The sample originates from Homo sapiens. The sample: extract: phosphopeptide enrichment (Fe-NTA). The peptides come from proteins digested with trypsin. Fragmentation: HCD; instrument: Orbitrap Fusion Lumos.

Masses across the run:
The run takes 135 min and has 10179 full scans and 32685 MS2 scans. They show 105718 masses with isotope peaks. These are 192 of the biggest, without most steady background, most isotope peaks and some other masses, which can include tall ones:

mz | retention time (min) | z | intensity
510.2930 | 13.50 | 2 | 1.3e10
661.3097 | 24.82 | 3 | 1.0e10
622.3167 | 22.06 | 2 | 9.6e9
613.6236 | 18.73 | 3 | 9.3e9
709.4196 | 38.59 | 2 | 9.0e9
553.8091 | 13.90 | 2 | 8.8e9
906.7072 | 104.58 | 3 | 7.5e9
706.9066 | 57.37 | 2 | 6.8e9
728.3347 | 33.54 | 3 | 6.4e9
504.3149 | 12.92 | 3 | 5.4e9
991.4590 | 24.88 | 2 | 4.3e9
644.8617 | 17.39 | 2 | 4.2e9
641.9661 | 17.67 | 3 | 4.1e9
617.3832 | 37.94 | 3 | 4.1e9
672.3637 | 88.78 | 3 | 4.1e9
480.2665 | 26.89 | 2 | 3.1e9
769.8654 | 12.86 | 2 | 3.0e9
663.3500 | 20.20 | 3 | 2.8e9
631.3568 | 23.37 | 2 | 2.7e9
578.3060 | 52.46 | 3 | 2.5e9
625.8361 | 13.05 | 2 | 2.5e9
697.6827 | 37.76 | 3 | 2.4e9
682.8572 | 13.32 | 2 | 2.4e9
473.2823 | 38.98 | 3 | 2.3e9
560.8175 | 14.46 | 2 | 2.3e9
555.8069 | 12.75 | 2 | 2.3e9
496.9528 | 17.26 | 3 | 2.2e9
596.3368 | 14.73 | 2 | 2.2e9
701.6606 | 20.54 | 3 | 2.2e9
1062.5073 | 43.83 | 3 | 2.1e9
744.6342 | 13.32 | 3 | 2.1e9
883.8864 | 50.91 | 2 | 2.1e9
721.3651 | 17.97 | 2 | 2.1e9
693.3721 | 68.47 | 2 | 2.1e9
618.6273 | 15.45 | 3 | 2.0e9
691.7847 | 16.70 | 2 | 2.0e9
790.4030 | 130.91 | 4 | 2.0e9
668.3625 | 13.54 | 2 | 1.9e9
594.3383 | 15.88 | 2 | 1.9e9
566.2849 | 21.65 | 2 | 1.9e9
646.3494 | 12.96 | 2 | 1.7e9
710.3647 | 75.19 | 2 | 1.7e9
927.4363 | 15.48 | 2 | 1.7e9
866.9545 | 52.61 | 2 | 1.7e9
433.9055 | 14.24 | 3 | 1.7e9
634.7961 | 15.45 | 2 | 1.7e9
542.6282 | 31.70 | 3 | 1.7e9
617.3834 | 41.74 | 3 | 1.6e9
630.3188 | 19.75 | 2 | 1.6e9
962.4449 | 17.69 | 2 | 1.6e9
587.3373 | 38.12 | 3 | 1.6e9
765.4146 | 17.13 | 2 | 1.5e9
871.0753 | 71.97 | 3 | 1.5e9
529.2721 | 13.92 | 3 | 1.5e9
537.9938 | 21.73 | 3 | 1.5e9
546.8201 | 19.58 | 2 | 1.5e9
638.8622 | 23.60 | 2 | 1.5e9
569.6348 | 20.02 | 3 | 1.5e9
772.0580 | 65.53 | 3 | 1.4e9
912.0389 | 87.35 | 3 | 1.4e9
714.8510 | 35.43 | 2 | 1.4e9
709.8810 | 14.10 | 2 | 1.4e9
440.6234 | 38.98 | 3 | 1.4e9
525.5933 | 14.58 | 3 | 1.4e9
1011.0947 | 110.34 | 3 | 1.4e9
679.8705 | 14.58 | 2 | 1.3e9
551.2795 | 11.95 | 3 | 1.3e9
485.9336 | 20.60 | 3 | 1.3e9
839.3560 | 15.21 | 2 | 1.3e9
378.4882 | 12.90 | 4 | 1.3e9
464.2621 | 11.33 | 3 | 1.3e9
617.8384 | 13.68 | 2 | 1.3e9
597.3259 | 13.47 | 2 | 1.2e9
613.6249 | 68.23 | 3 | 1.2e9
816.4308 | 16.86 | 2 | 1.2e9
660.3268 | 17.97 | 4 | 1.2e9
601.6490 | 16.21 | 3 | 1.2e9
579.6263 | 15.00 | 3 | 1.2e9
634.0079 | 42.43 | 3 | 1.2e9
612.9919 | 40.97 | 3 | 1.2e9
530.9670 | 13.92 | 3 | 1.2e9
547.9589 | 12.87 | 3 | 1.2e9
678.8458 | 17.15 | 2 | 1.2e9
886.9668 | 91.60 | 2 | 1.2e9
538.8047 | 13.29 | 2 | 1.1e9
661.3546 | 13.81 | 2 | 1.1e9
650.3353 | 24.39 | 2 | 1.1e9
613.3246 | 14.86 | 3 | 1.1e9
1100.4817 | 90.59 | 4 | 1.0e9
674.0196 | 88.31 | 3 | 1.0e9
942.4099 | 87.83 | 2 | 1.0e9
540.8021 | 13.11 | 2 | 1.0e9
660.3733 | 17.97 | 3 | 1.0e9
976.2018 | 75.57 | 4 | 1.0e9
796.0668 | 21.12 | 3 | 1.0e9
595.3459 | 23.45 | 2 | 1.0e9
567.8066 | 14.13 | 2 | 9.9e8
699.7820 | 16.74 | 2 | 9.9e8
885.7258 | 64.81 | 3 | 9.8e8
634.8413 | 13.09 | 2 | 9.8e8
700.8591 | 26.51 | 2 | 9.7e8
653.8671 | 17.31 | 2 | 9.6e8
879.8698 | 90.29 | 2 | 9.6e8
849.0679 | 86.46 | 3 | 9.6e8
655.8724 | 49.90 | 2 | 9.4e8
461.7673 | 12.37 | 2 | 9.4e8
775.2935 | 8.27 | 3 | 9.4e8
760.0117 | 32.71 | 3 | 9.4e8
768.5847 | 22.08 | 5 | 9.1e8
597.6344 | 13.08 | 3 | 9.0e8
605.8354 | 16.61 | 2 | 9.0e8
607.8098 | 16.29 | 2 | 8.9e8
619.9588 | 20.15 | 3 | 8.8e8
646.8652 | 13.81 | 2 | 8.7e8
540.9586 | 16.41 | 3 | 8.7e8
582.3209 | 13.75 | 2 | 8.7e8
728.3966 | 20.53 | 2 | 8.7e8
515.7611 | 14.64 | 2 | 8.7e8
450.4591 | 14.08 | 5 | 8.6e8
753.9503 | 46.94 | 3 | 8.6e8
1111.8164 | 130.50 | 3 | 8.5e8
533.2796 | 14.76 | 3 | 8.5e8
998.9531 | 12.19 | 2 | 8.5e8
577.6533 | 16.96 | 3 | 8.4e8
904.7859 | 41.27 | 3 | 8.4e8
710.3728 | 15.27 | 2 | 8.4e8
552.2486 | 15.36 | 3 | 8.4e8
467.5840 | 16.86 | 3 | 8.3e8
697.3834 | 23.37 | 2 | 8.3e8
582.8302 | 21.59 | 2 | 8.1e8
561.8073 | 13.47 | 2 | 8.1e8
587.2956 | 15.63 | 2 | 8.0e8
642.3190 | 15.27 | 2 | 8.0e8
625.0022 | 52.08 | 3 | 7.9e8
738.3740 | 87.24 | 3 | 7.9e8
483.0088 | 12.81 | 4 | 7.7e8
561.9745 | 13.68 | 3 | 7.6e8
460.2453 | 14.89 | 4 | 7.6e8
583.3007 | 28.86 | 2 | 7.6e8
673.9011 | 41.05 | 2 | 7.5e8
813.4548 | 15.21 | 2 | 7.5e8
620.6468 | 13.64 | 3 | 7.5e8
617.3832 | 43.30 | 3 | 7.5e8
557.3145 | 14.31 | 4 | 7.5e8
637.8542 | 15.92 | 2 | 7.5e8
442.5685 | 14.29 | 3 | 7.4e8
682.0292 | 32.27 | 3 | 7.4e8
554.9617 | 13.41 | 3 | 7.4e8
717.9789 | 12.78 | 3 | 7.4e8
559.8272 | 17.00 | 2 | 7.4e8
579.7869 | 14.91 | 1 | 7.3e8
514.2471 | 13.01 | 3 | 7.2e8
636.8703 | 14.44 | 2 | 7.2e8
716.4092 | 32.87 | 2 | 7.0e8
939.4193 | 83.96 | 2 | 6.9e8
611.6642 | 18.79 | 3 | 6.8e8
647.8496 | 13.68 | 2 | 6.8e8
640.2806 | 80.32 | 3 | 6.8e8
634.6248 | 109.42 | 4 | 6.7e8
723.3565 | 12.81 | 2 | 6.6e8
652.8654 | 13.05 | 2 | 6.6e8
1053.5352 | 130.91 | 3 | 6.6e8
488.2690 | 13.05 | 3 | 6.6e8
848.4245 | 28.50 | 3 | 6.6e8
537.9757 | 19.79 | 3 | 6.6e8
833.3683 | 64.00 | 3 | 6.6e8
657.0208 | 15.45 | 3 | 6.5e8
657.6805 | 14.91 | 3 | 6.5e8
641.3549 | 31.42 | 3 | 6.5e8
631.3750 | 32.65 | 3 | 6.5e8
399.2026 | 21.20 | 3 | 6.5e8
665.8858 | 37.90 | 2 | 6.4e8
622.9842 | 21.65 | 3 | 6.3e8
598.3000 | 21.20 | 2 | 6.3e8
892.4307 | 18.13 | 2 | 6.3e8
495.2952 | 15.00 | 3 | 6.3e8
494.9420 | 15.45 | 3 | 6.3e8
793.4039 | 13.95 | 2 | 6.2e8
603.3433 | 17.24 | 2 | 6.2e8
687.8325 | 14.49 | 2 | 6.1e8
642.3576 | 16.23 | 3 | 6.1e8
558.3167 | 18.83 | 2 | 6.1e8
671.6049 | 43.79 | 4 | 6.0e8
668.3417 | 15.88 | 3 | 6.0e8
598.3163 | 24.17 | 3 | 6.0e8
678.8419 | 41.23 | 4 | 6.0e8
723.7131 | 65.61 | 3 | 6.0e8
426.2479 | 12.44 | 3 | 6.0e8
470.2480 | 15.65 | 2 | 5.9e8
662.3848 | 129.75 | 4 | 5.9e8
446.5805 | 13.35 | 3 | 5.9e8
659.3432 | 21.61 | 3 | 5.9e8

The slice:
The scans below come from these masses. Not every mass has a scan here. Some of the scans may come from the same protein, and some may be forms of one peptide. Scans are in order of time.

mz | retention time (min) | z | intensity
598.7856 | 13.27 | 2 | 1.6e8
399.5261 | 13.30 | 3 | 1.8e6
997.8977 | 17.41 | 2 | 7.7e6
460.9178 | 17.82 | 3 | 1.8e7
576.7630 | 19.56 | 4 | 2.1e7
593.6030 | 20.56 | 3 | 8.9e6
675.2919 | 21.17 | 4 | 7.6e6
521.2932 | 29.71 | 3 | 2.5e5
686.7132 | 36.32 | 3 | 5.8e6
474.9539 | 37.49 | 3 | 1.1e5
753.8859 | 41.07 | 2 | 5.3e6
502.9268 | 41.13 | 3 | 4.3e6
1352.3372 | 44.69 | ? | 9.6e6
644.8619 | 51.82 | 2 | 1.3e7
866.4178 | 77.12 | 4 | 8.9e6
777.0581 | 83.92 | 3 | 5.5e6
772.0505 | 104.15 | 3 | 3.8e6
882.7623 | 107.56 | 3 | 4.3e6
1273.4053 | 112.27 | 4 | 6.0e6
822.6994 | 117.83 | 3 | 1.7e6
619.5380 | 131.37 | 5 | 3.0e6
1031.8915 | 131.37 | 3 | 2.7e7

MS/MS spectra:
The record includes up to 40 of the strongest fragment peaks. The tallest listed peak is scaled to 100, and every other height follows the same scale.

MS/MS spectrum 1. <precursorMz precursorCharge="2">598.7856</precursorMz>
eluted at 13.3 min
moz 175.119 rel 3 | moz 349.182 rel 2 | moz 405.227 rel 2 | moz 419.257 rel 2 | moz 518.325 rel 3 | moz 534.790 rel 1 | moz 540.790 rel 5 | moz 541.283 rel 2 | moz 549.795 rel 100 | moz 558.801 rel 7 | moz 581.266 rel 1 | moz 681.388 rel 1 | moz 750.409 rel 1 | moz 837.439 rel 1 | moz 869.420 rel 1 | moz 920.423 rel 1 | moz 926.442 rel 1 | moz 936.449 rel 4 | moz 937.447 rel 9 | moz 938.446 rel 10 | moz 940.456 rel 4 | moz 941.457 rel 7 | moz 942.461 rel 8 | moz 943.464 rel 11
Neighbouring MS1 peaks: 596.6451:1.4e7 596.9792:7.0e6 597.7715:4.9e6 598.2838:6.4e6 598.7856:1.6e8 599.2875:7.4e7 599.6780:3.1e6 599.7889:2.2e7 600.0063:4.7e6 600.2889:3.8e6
Top candidate: [TMTpro]-NVYS[Phospho]SSR (high, 95%)
Protein: Serine/arginine-rich splicing factor 10 (SRSF10, O75494)
Peak annotations:
175.119 → y1
349.182 → y3
419.257 → b1
518.325 → b2
681.388 → b3
581.266 → y5-H3PO4
750.409 → b4-H3PO4
837.439 → b5-H3PO4
549.795 → precursor-H3PO4++

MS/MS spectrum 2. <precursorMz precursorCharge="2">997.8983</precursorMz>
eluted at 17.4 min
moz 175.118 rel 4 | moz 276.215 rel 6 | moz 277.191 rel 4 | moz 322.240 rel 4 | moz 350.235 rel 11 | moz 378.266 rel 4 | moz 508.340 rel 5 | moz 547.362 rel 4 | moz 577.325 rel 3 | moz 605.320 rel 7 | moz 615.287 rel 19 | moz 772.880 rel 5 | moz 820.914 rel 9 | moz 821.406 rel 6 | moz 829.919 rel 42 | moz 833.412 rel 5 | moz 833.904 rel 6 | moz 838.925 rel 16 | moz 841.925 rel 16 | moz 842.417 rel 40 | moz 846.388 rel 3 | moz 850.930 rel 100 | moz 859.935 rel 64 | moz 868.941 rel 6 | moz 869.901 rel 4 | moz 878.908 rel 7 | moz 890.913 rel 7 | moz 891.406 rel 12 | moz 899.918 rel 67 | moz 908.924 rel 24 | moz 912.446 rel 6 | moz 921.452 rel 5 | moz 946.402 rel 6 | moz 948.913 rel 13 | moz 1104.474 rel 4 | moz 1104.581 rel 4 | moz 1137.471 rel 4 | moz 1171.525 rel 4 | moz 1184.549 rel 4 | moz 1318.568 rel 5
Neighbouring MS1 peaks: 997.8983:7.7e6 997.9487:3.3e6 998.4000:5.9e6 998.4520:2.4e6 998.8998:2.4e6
Top candidate: [TMTpro]-S[Phospho]RS[Phospho]RS[Phospho]FDYNYR (moderate, 80%); alternatively something else (very low, 20%)
Protein: Serine/arginine-rich splicing factor 10 (SRSF10, O75494), if the peptide is right
Peak annotations:
175.118 → y1
615.287 → y4
946.402 → y7-H3PO4
948.913 → precursor-H3PO4++

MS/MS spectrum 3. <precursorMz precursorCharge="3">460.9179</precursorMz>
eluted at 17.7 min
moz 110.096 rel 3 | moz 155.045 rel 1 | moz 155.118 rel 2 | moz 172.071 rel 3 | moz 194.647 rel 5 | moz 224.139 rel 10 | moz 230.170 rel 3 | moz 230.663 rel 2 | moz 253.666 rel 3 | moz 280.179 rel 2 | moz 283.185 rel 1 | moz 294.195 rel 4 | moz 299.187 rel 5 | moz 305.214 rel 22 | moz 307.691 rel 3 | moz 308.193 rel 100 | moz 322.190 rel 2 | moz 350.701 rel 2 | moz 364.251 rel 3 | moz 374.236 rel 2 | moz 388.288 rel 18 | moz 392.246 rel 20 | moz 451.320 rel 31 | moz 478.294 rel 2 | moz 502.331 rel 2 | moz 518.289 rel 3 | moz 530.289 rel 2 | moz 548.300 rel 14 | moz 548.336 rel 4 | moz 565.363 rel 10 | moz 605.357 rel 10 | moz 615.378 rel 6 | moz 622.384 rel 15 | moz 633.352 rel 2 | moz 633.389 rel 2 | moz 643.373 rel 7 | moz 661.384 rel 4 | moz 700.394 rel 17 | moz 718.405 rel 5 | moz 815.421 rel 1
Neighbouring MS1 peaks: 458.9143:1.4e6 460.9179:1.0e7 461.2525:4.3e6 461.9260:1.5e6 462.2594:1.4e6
Top candidate: [TMTpro]-SS[Phospho]SLGNK[TMTpro] (low, 50%); alternatively [TMTpro]-SSS[Phospho]LGNK[TMTpro] (low, 45%)
The peaks do not settle the modification site.
Protein: Serine/threonine-protein kinase WNK1 (WNK1, Q9H4A3) (or a close relative)
Peak annotations for the leading candidate:
451.320 → y1
565.363 → y2
283.185 → y2++
622.384 → y3
392.246 → b1
548.336 → y2-NH3
605.357 → y3-NH3
548.300 → b3-H3PO4
661.384 → b4-H3PO4
718.405 → b5-H3PO4
364.251 → a1
305.214 → whole tag

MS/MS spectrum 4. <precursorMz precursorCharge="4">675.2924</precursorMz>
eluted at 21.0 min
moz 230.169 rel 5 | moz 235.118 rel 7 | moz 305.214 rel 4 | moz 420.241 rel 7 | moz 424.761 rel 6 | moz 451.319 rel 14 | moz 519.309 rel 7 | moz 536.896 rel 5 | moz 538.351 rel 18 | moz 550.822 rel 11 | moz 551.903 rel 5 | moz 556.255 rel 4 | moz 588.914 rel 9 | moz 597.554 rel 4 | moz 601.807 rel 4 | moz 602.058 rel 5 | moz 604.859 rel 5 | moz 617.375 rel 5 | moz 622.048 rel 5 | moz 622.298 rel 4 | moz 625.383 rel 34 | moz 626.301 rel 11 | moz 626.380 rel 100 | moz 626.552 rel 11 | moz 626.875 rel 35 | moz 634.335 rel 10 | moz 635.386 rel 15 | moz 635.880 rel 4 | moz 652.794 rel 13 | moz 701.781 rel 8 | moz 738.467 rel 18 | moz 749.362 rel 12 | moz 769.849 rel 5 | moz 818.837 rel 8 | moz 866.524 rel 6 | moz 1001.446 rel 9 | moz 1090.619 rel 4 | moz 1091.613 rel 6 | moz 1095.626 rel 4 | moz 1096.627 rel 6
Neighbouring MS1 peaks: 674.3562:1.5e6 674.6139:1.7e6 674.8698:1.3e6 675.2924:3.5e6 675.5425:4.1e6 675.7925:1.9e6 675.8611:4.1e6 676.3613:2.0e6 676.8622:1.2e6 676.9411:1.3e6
Top candidate: [TMTpro]-DVDDGS[Phospho]GS[Phospho]PHS[Phospho]PHQLSSK[TMTpro] (high, 90%)
Protein: Serine/threonine-protein kinase WNK1 (WNK1, Q9H4A3)
Peak annotations:
451.319 → y1
538.351 → y2
625.383 → y3
738.467 → y4
866.524 → y5
550.822 → y7++
420.241 → b1
519.309 → b2
634.335 → b3
749.362 → b4
424.761 → y5-H2O++
305.214 → whole tag

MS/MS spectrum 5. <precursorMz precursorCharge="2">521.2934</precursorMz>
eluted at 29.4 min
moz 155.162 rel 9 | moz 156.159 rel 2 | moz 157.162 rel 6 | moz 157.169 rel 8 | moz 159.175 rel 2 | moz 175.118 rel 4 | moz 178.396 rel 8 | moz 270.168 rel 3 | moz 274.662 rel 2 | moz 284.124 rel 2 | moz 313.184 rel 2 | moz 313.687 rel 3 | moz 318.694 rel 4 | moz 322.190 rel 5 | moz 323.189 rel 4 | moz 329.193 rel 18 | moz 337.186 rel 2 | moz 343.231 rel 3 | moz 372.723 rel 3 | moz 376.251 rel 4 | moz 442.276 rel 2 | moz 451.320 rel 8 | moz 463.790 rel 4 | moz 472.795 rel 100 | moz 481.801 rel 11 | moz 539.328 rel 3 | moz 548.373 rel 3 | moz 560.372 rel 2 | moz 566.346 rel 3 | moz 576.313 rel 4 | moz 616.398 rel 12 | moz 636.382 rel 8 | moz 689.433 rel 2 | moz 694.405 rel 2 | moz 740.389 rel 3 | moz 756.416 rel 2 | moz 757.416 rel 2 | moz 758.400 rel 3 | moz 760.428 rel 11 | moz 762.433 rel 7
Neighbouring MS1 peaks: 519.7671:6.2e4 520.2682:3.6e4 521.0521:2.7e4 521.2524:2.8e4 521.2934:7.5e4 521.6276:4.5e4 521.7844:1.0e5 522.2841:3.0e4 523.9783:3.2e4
Top candidate: no confident match

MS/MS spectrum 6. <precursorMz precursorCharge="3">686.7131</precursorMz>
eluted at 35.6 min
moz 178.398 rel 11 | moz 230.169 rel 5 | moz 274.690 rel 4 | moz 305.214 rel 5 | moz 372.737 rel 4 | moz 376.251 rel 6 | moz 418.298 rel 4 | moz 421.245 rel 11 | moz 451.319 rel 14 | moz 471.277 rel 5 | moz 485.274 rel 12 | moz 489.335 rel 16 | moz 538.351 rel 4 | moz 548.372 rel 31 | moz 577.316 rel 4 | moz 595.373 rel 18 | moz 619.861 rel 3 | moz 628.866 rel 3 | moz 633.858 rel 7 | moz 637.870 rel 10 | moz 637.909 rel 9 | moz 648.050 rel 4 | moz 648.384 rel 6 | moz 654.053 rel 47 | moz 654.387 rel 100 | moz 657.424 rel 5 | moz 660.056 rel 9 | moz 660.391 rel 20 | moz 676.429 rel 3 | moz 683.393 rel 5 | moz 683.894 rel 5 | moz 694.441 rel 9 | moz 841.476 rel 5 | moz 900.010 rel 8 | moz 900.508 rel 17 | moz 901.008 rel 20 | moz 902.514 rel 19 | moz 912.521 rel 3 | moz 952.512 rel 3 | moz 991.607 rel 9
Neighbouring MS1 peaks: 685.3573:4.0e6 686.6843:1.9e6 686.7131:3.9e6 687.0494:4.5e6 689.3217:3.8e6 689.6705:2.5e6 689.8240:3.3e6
Top candidate: [TMTpro]-DRPVS[Phospho]QPSLVGSK[TMTpro] (very high, 99%)
Protein: Serine/threonine-protein kinase WNK1 (WNK1, Q9H4A3)
Peak annotations:
451.319 → y1
538.351 → y2
595.373 → y3
694.441 → y4
991.607 → y7
676.429 → y4-H2O
841.476 → b5-H3PO4
421.245 → b5-H3PO4++
485.274 → b6-H3PO4++
577.316 → b8-H3PO4++
633.858 → b9-H3PO4++
683.393 → b10-H3PO4++
654.053 → precursor-H3PO4+++
305.214 → whole tag
654.387 → precursor-H3PO4+++ iso1
683.894 → b10-H3PO4++ iso1

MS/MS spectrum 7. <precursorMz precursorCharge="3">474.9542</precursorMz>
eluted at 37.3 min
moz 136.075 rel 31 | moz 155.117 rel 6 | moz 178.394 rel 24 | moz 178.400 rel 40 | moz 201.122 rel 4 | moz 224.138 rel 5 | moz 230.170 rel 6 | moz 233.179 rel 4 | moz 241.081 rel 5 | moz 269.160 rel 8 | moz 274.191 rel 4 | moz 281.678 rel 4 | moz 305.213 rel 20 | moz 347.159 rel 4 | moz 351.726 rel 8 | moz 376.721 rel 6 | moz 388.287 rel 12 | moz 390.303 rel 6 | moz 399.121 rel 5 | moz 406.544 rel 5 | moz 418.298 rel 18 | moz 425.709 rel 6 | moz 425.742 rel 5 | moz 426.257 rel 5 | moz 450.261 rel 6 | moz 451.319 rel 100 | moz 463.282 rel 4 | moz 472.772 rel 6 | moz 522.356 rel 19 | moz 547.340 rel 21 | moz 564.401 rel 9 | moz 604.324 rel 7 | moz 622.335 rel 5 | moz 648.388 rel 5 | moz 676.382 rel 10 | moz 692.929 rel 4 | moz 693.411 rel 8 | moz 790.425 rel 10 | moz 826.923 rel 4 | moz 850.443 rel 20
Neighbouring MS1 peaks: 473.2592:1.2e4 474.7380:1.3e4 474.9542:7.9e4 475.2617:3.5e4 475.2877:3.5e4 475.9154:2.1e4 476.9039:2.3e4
Top candidate: unassigned

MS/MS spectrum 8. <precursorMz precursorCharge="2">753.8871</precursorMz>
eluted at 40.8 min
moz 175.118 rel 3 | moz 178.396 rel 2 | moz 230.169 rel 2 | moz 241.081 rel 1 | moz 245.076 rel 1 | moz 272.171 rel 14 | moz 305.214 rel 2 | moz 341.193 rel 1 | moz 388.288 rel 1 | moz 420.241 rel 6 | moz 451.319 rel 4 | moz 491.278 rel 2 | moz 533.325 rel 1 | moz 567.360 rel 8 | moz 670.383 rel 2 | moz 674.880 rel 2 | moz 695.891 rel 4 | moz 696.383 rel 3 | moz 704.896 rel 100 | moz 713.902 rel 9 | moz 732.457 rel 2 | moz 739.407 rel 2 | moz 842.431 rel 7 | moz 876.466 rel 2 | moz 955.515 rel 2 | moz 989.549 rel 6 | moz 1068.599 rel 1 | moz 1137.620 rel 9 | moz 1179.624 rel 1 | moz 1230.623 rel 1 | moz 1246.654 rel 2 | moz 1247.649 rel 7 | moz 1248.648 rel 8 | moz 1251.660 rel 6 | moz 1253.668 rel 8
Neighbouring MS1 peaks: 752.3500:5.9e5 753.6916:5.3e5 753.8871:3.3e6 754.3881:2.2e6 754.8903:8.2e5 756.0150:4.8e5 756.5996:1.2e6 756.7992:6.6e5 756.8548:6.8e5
Top candidate: [TMTpro]-DLHGDLLS[Phospho]PR (very high, 99%)
Protein: Probable ribonuclease ZC3H12D (ZC3H12D, A2A288)
Peak annotations:
175.118 → y1
272.171 → y2
420.241 → b1
533.325 → b2
670.383 → b3
842.431 → b5
955.515 → b6
1068.599 → b7
341.193 → y3-H3PO4
567.360 → y5-H3PO4
739.407 → y7-H3PO4
876.466 → y8-H3PO4
989.549 → y9-H3PO4
1137.620 → b8-H3PO4
704.896 → precursor-H3PO4++
305.214 → whole tag

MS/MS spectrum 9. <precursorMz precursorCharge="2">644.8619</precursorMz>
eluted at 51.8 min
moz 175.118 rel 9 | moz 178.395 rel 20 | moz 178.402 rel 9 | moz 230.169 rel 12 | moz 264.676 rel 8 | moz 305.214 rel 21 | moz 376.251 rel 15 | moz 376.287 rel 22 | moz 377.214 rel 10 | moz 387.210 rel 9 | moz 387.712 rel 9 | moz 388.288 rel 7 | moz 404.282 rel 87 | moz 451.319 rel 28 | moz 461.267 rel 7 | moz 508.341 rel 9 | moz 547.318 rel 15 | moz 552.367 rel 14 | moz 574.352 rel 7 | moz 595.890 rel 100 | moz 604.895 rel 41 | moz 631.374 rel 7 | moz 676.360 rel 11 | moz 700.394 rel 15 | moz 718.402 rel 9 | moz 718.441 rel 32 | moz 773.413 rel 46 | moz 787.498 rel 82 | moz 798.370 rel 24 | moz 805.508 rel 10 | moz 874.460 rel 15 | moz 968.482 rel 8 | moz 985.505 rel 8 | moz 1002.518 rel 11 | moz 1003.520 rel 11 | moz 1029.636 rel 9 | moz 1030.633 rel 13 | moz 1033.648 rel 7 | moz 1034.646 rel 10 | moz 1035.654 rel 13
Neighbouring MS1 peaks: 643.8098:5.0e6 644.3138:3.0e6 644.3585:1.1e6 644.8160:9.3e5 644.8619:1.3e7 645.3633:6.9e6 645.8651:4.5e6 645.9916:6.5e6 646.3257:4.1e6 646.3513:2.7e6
Top candidate: [TMTpro]-QNEPLEVR (low, 45%); alternatively something else (low, 55%)
Protein: Zinc finger protein 821 (ZNF821, O75541), if the peptide is right
Peak annotations:
175.118 → y1
547.318 → b2
676.360 → b3
773.413 → b4
305.214 → whole tag

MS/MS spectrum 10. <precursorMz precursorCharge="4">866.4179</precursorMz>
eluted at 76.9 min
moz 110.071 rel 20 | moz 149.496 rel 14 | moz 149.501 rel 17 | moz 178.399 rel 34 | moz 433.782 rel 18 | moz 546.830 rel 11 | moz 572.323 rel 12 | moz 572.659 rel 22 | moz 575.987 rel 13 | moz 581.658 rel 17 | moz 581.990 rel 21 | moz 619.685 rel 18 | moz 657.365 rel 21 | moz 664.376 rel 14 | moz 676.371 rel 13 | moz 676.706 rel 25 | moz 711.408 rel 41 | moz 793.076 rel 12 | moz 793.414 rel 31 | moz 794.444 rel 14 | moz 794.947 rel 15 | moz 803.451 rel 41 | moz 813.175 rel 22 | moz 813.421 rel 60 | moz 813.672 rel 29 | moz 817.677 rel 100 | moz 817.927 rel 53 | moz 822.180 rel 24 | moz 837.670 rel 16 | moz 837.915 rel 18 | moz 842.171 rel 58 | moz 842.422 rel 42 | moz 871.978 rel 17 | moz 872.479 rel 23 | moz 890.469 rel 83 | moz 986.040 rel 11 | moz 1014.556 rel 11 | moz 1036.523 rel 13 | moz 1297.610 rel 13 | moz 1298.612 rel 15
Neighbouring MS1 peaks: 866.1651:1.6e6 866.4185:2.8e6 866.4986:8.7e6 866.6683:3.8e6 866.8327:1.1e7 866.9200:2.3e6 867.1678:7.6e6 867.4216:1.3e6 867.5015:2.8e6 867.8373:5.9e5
Top candidate: [TMTpro]-EK[TMTpro]PELSEPSHLNGPS[Phospho]S[Phospho]DPEAAFLSR (moderate, 80%); alternatively something else (very low, 20%)
Protein: Serine/threonine-protein kinase WNK1 (WNK1, Q9H4A3), if the peptide is right
Peak annotations:
664.376 → y6
793.414 → y7
890.469 → y8
433.782 → b2++
546.830 → b4++
711.408 → b7++
803.451 → b9++
871.978 → b10++
581.658 → b10+++
657.365 → b12+++
676.371 → b13+++
794.444 → b9-H2O++
110.071 → Imm-H
581.990 → b10+++ iso1
676.706 → b13+++ iso1
794.947 → b9-H2O++ iso1
872.479 → b10++ iso1

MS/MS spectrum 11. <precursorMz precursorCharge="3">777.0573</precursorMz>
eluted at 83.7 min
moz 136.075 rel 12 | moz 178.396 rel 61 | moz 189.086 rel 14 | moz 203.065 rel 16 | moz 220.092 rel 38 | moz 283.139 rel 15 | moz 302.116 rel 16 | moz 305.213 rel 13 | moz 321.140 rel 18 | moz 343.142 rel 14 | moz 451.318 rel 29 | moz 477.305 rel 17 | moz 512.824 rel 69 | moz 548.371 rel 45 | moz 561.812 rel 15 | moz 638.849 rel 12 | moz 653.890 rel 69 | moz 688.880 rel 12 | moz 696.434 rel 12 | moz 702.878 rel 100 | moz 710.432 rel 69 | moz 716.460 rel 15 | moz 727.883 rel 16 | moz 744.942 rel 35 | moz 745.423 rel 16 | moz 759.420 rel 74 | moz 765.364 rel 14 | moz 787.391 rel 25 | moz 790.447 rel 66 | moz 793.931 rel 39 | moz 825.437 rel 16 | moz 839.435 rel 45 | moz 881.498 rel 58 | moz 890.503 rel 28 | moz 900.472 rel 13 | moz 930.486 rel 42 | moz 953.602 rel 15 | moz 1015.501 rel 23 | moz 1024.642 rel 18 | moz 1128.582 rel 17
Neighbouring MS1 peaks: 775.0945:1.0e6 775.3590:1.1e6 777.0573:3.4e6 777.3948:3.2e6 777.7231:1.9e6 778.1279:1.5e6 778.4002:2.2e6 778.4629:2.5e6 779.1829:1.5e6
Top candidate: [TMTpro]-K[TMTpro]FS[Phospho]APGQLC[Carbamidomethyl]ISMTSN (very high, 99%)
Protein: Serine/threonine-protein kinase WNK1 (WNK1, Q9H4A3)
Peak annotations:
220.092 → y2
321.140 → y3
561.812 → b4++
638.849 → b6++
702.878 → b7++
759.420 → b8++
839.435 → b9++
203.065 → y2-NH3
953.602 → b3-H3PO4
477.305 → b3-H3PO4++
1024.642 → b4-H3PO4
512.824 → b4-H3PO4++
653.890 → b7-H3PO4++
710.432 → b8-H3PO4++
790.447 → b9-H3PO4++
890.503 → b11-H3PO4++
930.486 → b11-H2O++
189.086 → internal-TS
283.139 → internal-PGQ
305.213 → whole tag

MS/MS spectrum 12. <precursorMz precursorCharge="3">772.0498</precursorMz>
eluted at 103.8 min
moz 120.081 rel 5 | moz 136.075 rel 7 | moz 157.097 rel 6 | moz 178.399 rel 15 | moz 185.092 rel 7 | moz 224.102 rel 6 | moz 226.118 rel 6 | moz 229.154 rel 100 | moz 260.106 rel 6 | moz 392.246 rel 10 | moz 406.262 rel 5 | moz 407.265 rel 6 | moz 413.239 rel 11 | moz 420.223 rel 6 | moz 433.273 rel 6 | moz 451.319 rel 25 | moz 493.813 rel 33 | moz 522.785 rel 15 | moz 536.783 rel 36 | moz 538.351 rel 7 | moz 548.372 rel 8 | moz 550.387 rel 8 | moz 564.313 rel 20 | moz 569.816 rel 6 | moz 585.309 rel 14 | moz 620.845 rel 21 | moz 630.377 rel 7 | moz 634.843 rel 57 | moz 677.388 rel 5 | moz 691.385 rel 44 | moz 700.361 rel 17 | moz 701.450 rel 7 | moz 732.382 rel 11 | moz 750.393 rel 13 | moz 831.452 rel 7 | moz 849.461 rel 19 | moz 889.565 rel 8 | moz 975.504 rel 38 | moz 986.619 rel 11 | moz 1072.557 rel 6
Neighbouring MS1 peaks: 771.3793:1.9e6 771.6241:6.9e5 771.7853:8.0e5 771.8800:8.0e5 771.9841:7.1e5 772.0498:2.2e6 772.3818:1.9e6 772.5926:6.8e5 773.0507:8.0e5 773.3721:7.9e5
Top candidate: [TMTpro]-SPSSSVGS[Phospho]PPVLYMQPSPL (high, 90%)
Protein: RNA polymerase I-specific transcription initiation factor RRN3 (RRN3, Q9NYV6)
Peak annotations:
229.154 → y2
413.239 → y4
392.246 → b1
750.393 → b5
849.461 → b6
732.382 → b5-H2O
831.452 → b6-H2O
975.504 → b8-H3PO4
1072.557 → b9-H3PO4
407.265 → internal-PPVL
136.075 → Imm-Y

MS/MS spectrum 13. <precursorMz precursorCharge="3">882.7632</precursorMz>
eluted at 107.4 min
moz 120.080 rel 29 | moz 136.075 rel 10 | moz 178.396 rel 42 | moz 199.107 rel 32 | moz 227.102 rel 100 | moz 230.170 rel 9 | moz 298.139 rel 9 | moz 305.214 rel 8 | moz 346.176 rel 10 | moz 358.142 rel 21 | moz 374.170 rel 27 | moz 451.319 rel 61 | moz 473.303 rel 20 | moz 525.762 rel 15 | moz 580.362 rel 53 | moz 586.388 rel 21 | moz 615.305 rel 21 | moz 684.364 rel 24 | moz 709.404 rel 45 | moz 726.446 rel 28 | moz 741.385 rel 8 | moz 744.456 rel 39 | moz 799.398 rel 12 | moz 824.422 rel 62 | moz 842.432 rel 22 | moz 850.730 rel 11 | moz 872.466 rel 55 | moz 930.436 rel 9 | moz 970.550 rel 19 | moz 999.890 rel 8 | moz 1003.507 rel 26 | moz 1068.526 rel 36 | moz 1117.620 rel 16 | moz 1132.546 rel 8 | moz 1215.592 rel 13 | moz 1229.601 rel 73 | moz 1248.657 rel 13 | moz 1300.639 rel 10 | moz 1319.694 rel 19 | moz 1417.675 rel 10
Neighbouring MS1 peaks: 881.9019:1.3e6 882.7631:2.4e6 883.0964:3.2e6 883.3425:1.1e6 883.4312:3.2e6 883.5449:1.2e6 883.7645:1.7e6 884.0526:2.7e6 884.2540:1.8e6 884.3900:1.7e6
Top candidate: [TMTpro]-S[Phospho]VIGTPEFMAPEMYEEK[TMTpro] (very high, 99%)
Protein: Serine/threonine-protein kinase WNK1 (WNK1, Q9H4A3) (or a close relative)
Peak annotations:
451.319 → y1
580.362 → y2
709.404 → y3
872.466 → y4
1003.507 → y5
1132.546 → y6
1229.601 → y7
615.305 → y7++
1300.639 → y8
684.364 → b3
741.385 → b4
842.432 → b5
1068.526 → b7
1215.592 → b8
1417.675 → b10
473.303 → b2-H3PO4
586.388 → b3-H3PO4
744.456 → b5-H3PO4
824.422 → b5-H2O
970.550 → b7-H3PO4
1117.620 → b8-H3PO4
1248.657 → b9-H3PO4
1319.694 → b10-H3PO4
199.107 → internal-TP
227.102 → internal-PE
298.139 → internal-APE
358.142 → internal-PEM
374.170 → internal-PEF
120.080 → Imm-F
136.075 → Imm-Y
305.214 → whole tag

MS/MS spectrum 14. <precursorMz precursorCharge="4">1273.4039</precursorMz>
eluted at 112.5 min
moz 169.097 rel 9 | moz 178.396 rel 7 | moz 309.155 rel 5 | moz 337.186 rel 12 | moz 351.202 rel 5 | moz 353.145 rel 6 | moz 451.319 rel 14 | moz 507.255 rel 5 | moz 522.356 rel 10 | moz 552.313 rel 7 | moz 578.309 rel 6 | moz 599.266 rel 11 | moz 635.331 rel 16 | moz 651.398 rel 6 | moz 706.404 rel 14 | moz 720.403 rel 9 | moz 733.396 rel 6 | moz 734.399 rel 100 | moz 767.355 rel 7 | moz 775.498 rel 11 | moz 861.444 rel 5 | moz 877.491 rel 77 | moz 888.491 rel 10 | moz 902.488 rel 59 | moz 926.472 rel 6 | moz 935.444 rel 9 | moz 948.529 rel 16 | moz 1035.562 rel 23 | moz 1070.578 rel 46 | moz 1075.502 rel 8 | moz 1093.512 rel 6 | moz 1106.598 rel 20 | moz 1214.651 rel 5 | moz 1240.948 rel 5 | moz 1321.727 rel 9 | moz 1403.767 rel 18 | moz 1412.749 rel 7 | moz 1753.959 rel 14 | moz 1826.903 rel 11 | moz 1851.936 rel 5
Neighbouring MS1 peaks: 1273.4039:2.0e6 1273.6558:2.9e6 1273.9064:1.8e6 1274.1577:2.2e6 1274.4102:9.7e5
Top candidate: no confident match

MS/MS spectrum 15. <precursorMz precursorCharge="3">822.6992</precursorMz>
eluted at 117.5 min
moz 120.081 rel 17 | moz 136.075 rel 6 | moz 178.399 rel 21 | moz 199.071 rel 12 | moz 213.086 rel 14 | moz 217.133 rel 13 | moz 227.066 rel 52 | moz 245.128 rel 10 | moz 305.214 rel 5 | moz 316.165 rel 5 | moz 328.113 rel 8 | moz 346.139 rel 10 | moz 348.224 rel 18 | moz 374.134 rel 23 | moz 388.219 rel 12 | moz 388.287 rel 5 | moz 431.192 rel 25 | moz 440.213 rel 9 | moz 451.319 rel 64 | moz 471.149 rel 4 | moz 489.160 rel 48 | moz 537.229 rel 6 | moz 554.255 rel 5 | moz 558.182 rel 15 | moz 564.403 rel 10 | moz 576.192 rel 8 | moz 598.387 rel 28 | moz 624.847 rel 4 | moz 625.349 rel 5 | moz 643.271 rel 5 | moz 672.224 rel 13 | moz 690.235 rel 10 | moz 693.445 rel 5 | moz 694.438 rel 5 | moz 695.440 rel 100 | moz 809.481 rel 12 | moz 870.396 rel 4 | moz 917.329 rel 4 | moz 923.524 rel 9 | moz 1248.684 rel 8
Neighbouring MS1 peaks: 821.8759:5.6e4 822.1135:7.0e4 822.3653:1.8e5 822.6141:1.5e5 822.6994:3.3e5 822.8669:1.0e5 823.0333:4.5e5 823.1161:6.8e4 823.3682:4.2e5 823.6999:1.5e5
Top candidate: [Acetyl]-S[Phospho]DFDSNPFADPDLNNPFK[TMTpro] (very high, 99%)
Protein: Secretory carrier-associated membrane protein 1 (SCAMP1, O15126)
Peak annotations:
451.319 → y1
598.387 → y2
695.440 → y3
348.224 → y3++
809.481 → y4
923.524 → y5
1248.684 → y8
624.847 → y8++
227.066 → b2-H3PO4
374.134 → b3-H3PO4
489.160 → b4-H3PO4
576.192 → b5-H3PO4
690.235 → b6-H3PO4
213.086 → internal-DP
217.133 → internal-PF-CO
245.128 → internal-PF
316.165 → internal-PFA
328.113 → internal-DPD
431.192 → internal-PFAD
440.213 → internal-PDLN
554.255 → internal-PDLNN
643.271 → internal-PFADPD
120.081 → Imm-F
305.214 → whole tag
625.349 → y8++ iso1

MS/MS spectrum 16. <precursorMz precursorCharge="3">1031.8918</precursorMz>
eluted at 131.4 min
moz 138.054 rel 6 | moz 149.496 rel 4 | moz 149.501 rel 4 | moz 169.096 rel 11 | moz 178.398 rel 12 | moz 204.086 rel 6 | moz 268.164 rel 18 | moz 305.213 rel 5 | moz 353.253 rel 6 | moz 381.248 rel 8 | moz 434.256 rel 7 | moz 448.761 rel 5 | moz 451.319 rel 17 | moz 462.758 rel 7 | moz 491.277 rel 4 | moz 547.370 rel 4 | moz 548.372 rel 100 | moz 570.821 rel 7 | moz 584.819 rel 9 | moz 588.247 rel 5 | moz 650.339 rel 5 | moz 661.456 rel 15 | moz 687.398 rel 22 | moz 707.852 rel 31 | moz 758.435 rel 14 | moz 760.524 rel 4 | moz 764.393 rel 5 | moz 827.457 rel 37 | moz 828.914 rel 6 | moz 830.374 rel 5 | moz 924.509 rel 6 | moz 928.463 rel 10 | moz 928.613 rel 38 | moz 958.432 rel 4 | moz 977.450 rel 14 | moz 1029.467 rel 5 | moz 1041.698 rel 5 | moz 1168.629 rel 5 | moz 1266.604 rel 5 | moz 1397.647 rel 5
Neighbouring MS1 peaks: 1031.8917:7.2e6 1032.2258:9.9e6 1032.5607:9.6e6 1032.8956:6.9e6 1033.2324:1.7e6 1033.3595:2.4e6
Top candidate: [TMTpro]-EGPVAS[Phospho]PPFMDLEQAVLPAVIPK[TMTpro] (very high, 99%)
Protein: Serine/threonine-protein kinase WNK1 (WNK1, Q9H4A3)
Peak annotations:
451.319 → y1
548.372 → y2
661.456 → y3
760.524 → y4
928.613 → y6
1041.698 → y7
434.256 → b1
491.277 → b2
687.398 → b4
758.435 → b5
1266.604 → b9
1397.647 → b10
827.457 → b6-H3PO4
924.509 → b7-H3PO4
169.096 → internal-PA
268.164 → internal-PVA
381.248 → internal-AVLP
588.247 → internal-PPFMD
305.213 → whole tag

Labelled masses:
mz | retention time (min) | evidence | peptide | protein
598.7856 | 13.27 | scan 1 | [TMTpro]-NVYS[Phospho]SSR | SRSF10
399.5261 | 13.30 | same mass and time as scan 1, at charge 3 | [TMTpro]-NVYS[Phospho]SSR | SRSF10
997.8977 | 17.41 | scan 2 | [TMTpro]-S[Phospho]RS[Phospho]RS[Phospho]FDYNYR (uncertain) | SRSF10, if the peptide is right
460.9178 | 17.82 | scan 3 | [TMTpro]-SS[Phospho]SLGNK[TMTpro] (site uncertain) | WNK1 (or a close relative)
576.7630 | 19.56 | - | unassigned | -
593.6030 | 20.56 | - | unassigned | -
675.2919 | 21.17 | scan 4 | [TMTpro]-DVDDGS[Phospho]GS[Phospho]PHS[Phospho]PHQLSSK[TMTpro] | WNK1
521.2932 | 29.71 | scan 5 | unassigned | -
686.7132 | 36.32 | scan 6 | [TMTpro]-DRPVS[Phospho]QPSLVGSK[TMTpro] | WNK1
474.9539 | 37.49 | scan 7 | unassigned | -
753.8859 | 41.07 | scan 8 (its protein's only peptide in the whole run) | [TMTpro]-DLHGDLLS[Phospho]PR | ZC3H12D (rests on one peptide)
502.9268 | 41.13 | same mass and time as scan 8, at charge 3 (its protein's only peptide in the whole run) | [TMTpro]-DLHGDLLS[Phospho]PR | ZC3H12D (rests on one peptide)
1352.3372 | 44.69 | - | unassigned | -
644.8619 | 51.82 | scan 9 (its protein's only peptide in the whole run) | [TMTpro]-QNEPLEVR (only a guess) | ZNF821, if the peptide is right (rests on one peptide)
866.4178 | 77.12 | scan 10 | [TMTpro]-EK[TMTpro]PELSEPSHLNGPS[Phospho]S[Phospho]DPEAAFLSR (uncertain) | WNK1, if the peptide is right
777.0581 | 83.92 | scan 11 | [TMTpro]-K[TMTpro]FS[Phospho]APGQLC[Carbamidomethyl]ISMTSN | WNK1
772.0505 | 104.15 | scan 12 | [TMTpro]-SPSSSVGS[Phospho]PPVLYMQPSPL | RRN3
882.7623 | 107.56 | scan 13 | [TMTpro]-S[Phospho]VIGTPEFMAPEMYEEK[TMTpro] | WNK1 (or a close relative)
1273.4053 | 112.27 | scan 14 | unassigned | -
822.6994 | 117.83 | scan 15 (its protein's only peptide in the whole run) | [Acetyl]-S[Phospho]DFDSNPFADPDLNNPFK[TMTpro] | SCAMP1 (rests on one peptide)
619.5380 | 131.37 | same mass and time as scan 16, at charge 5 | [TMTpro]-EGPVAS[Phospho]PPFMDLEQAVLPAVIPK[TMTpro] | WNK1
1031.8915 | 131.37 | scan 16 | [TMTpro]-EGPVAS[Phospho]PPFMDLEQAVLPAVIPK[TMTpro] | WNK1

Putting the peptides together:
- Scans 3, 4, 6, 11, 13 and 16: 6 peptides of Serine/threonine-protein kinase WNK1 (WNK1, Q9H4A3). These scans cover residues 163-175, 382-398, 1973-1995, 2022-2039, 2138-2144 and 2284-2298 of its 2382 residues. 2 of the peptides could also come from a close relative. Scan 10 may belong here too.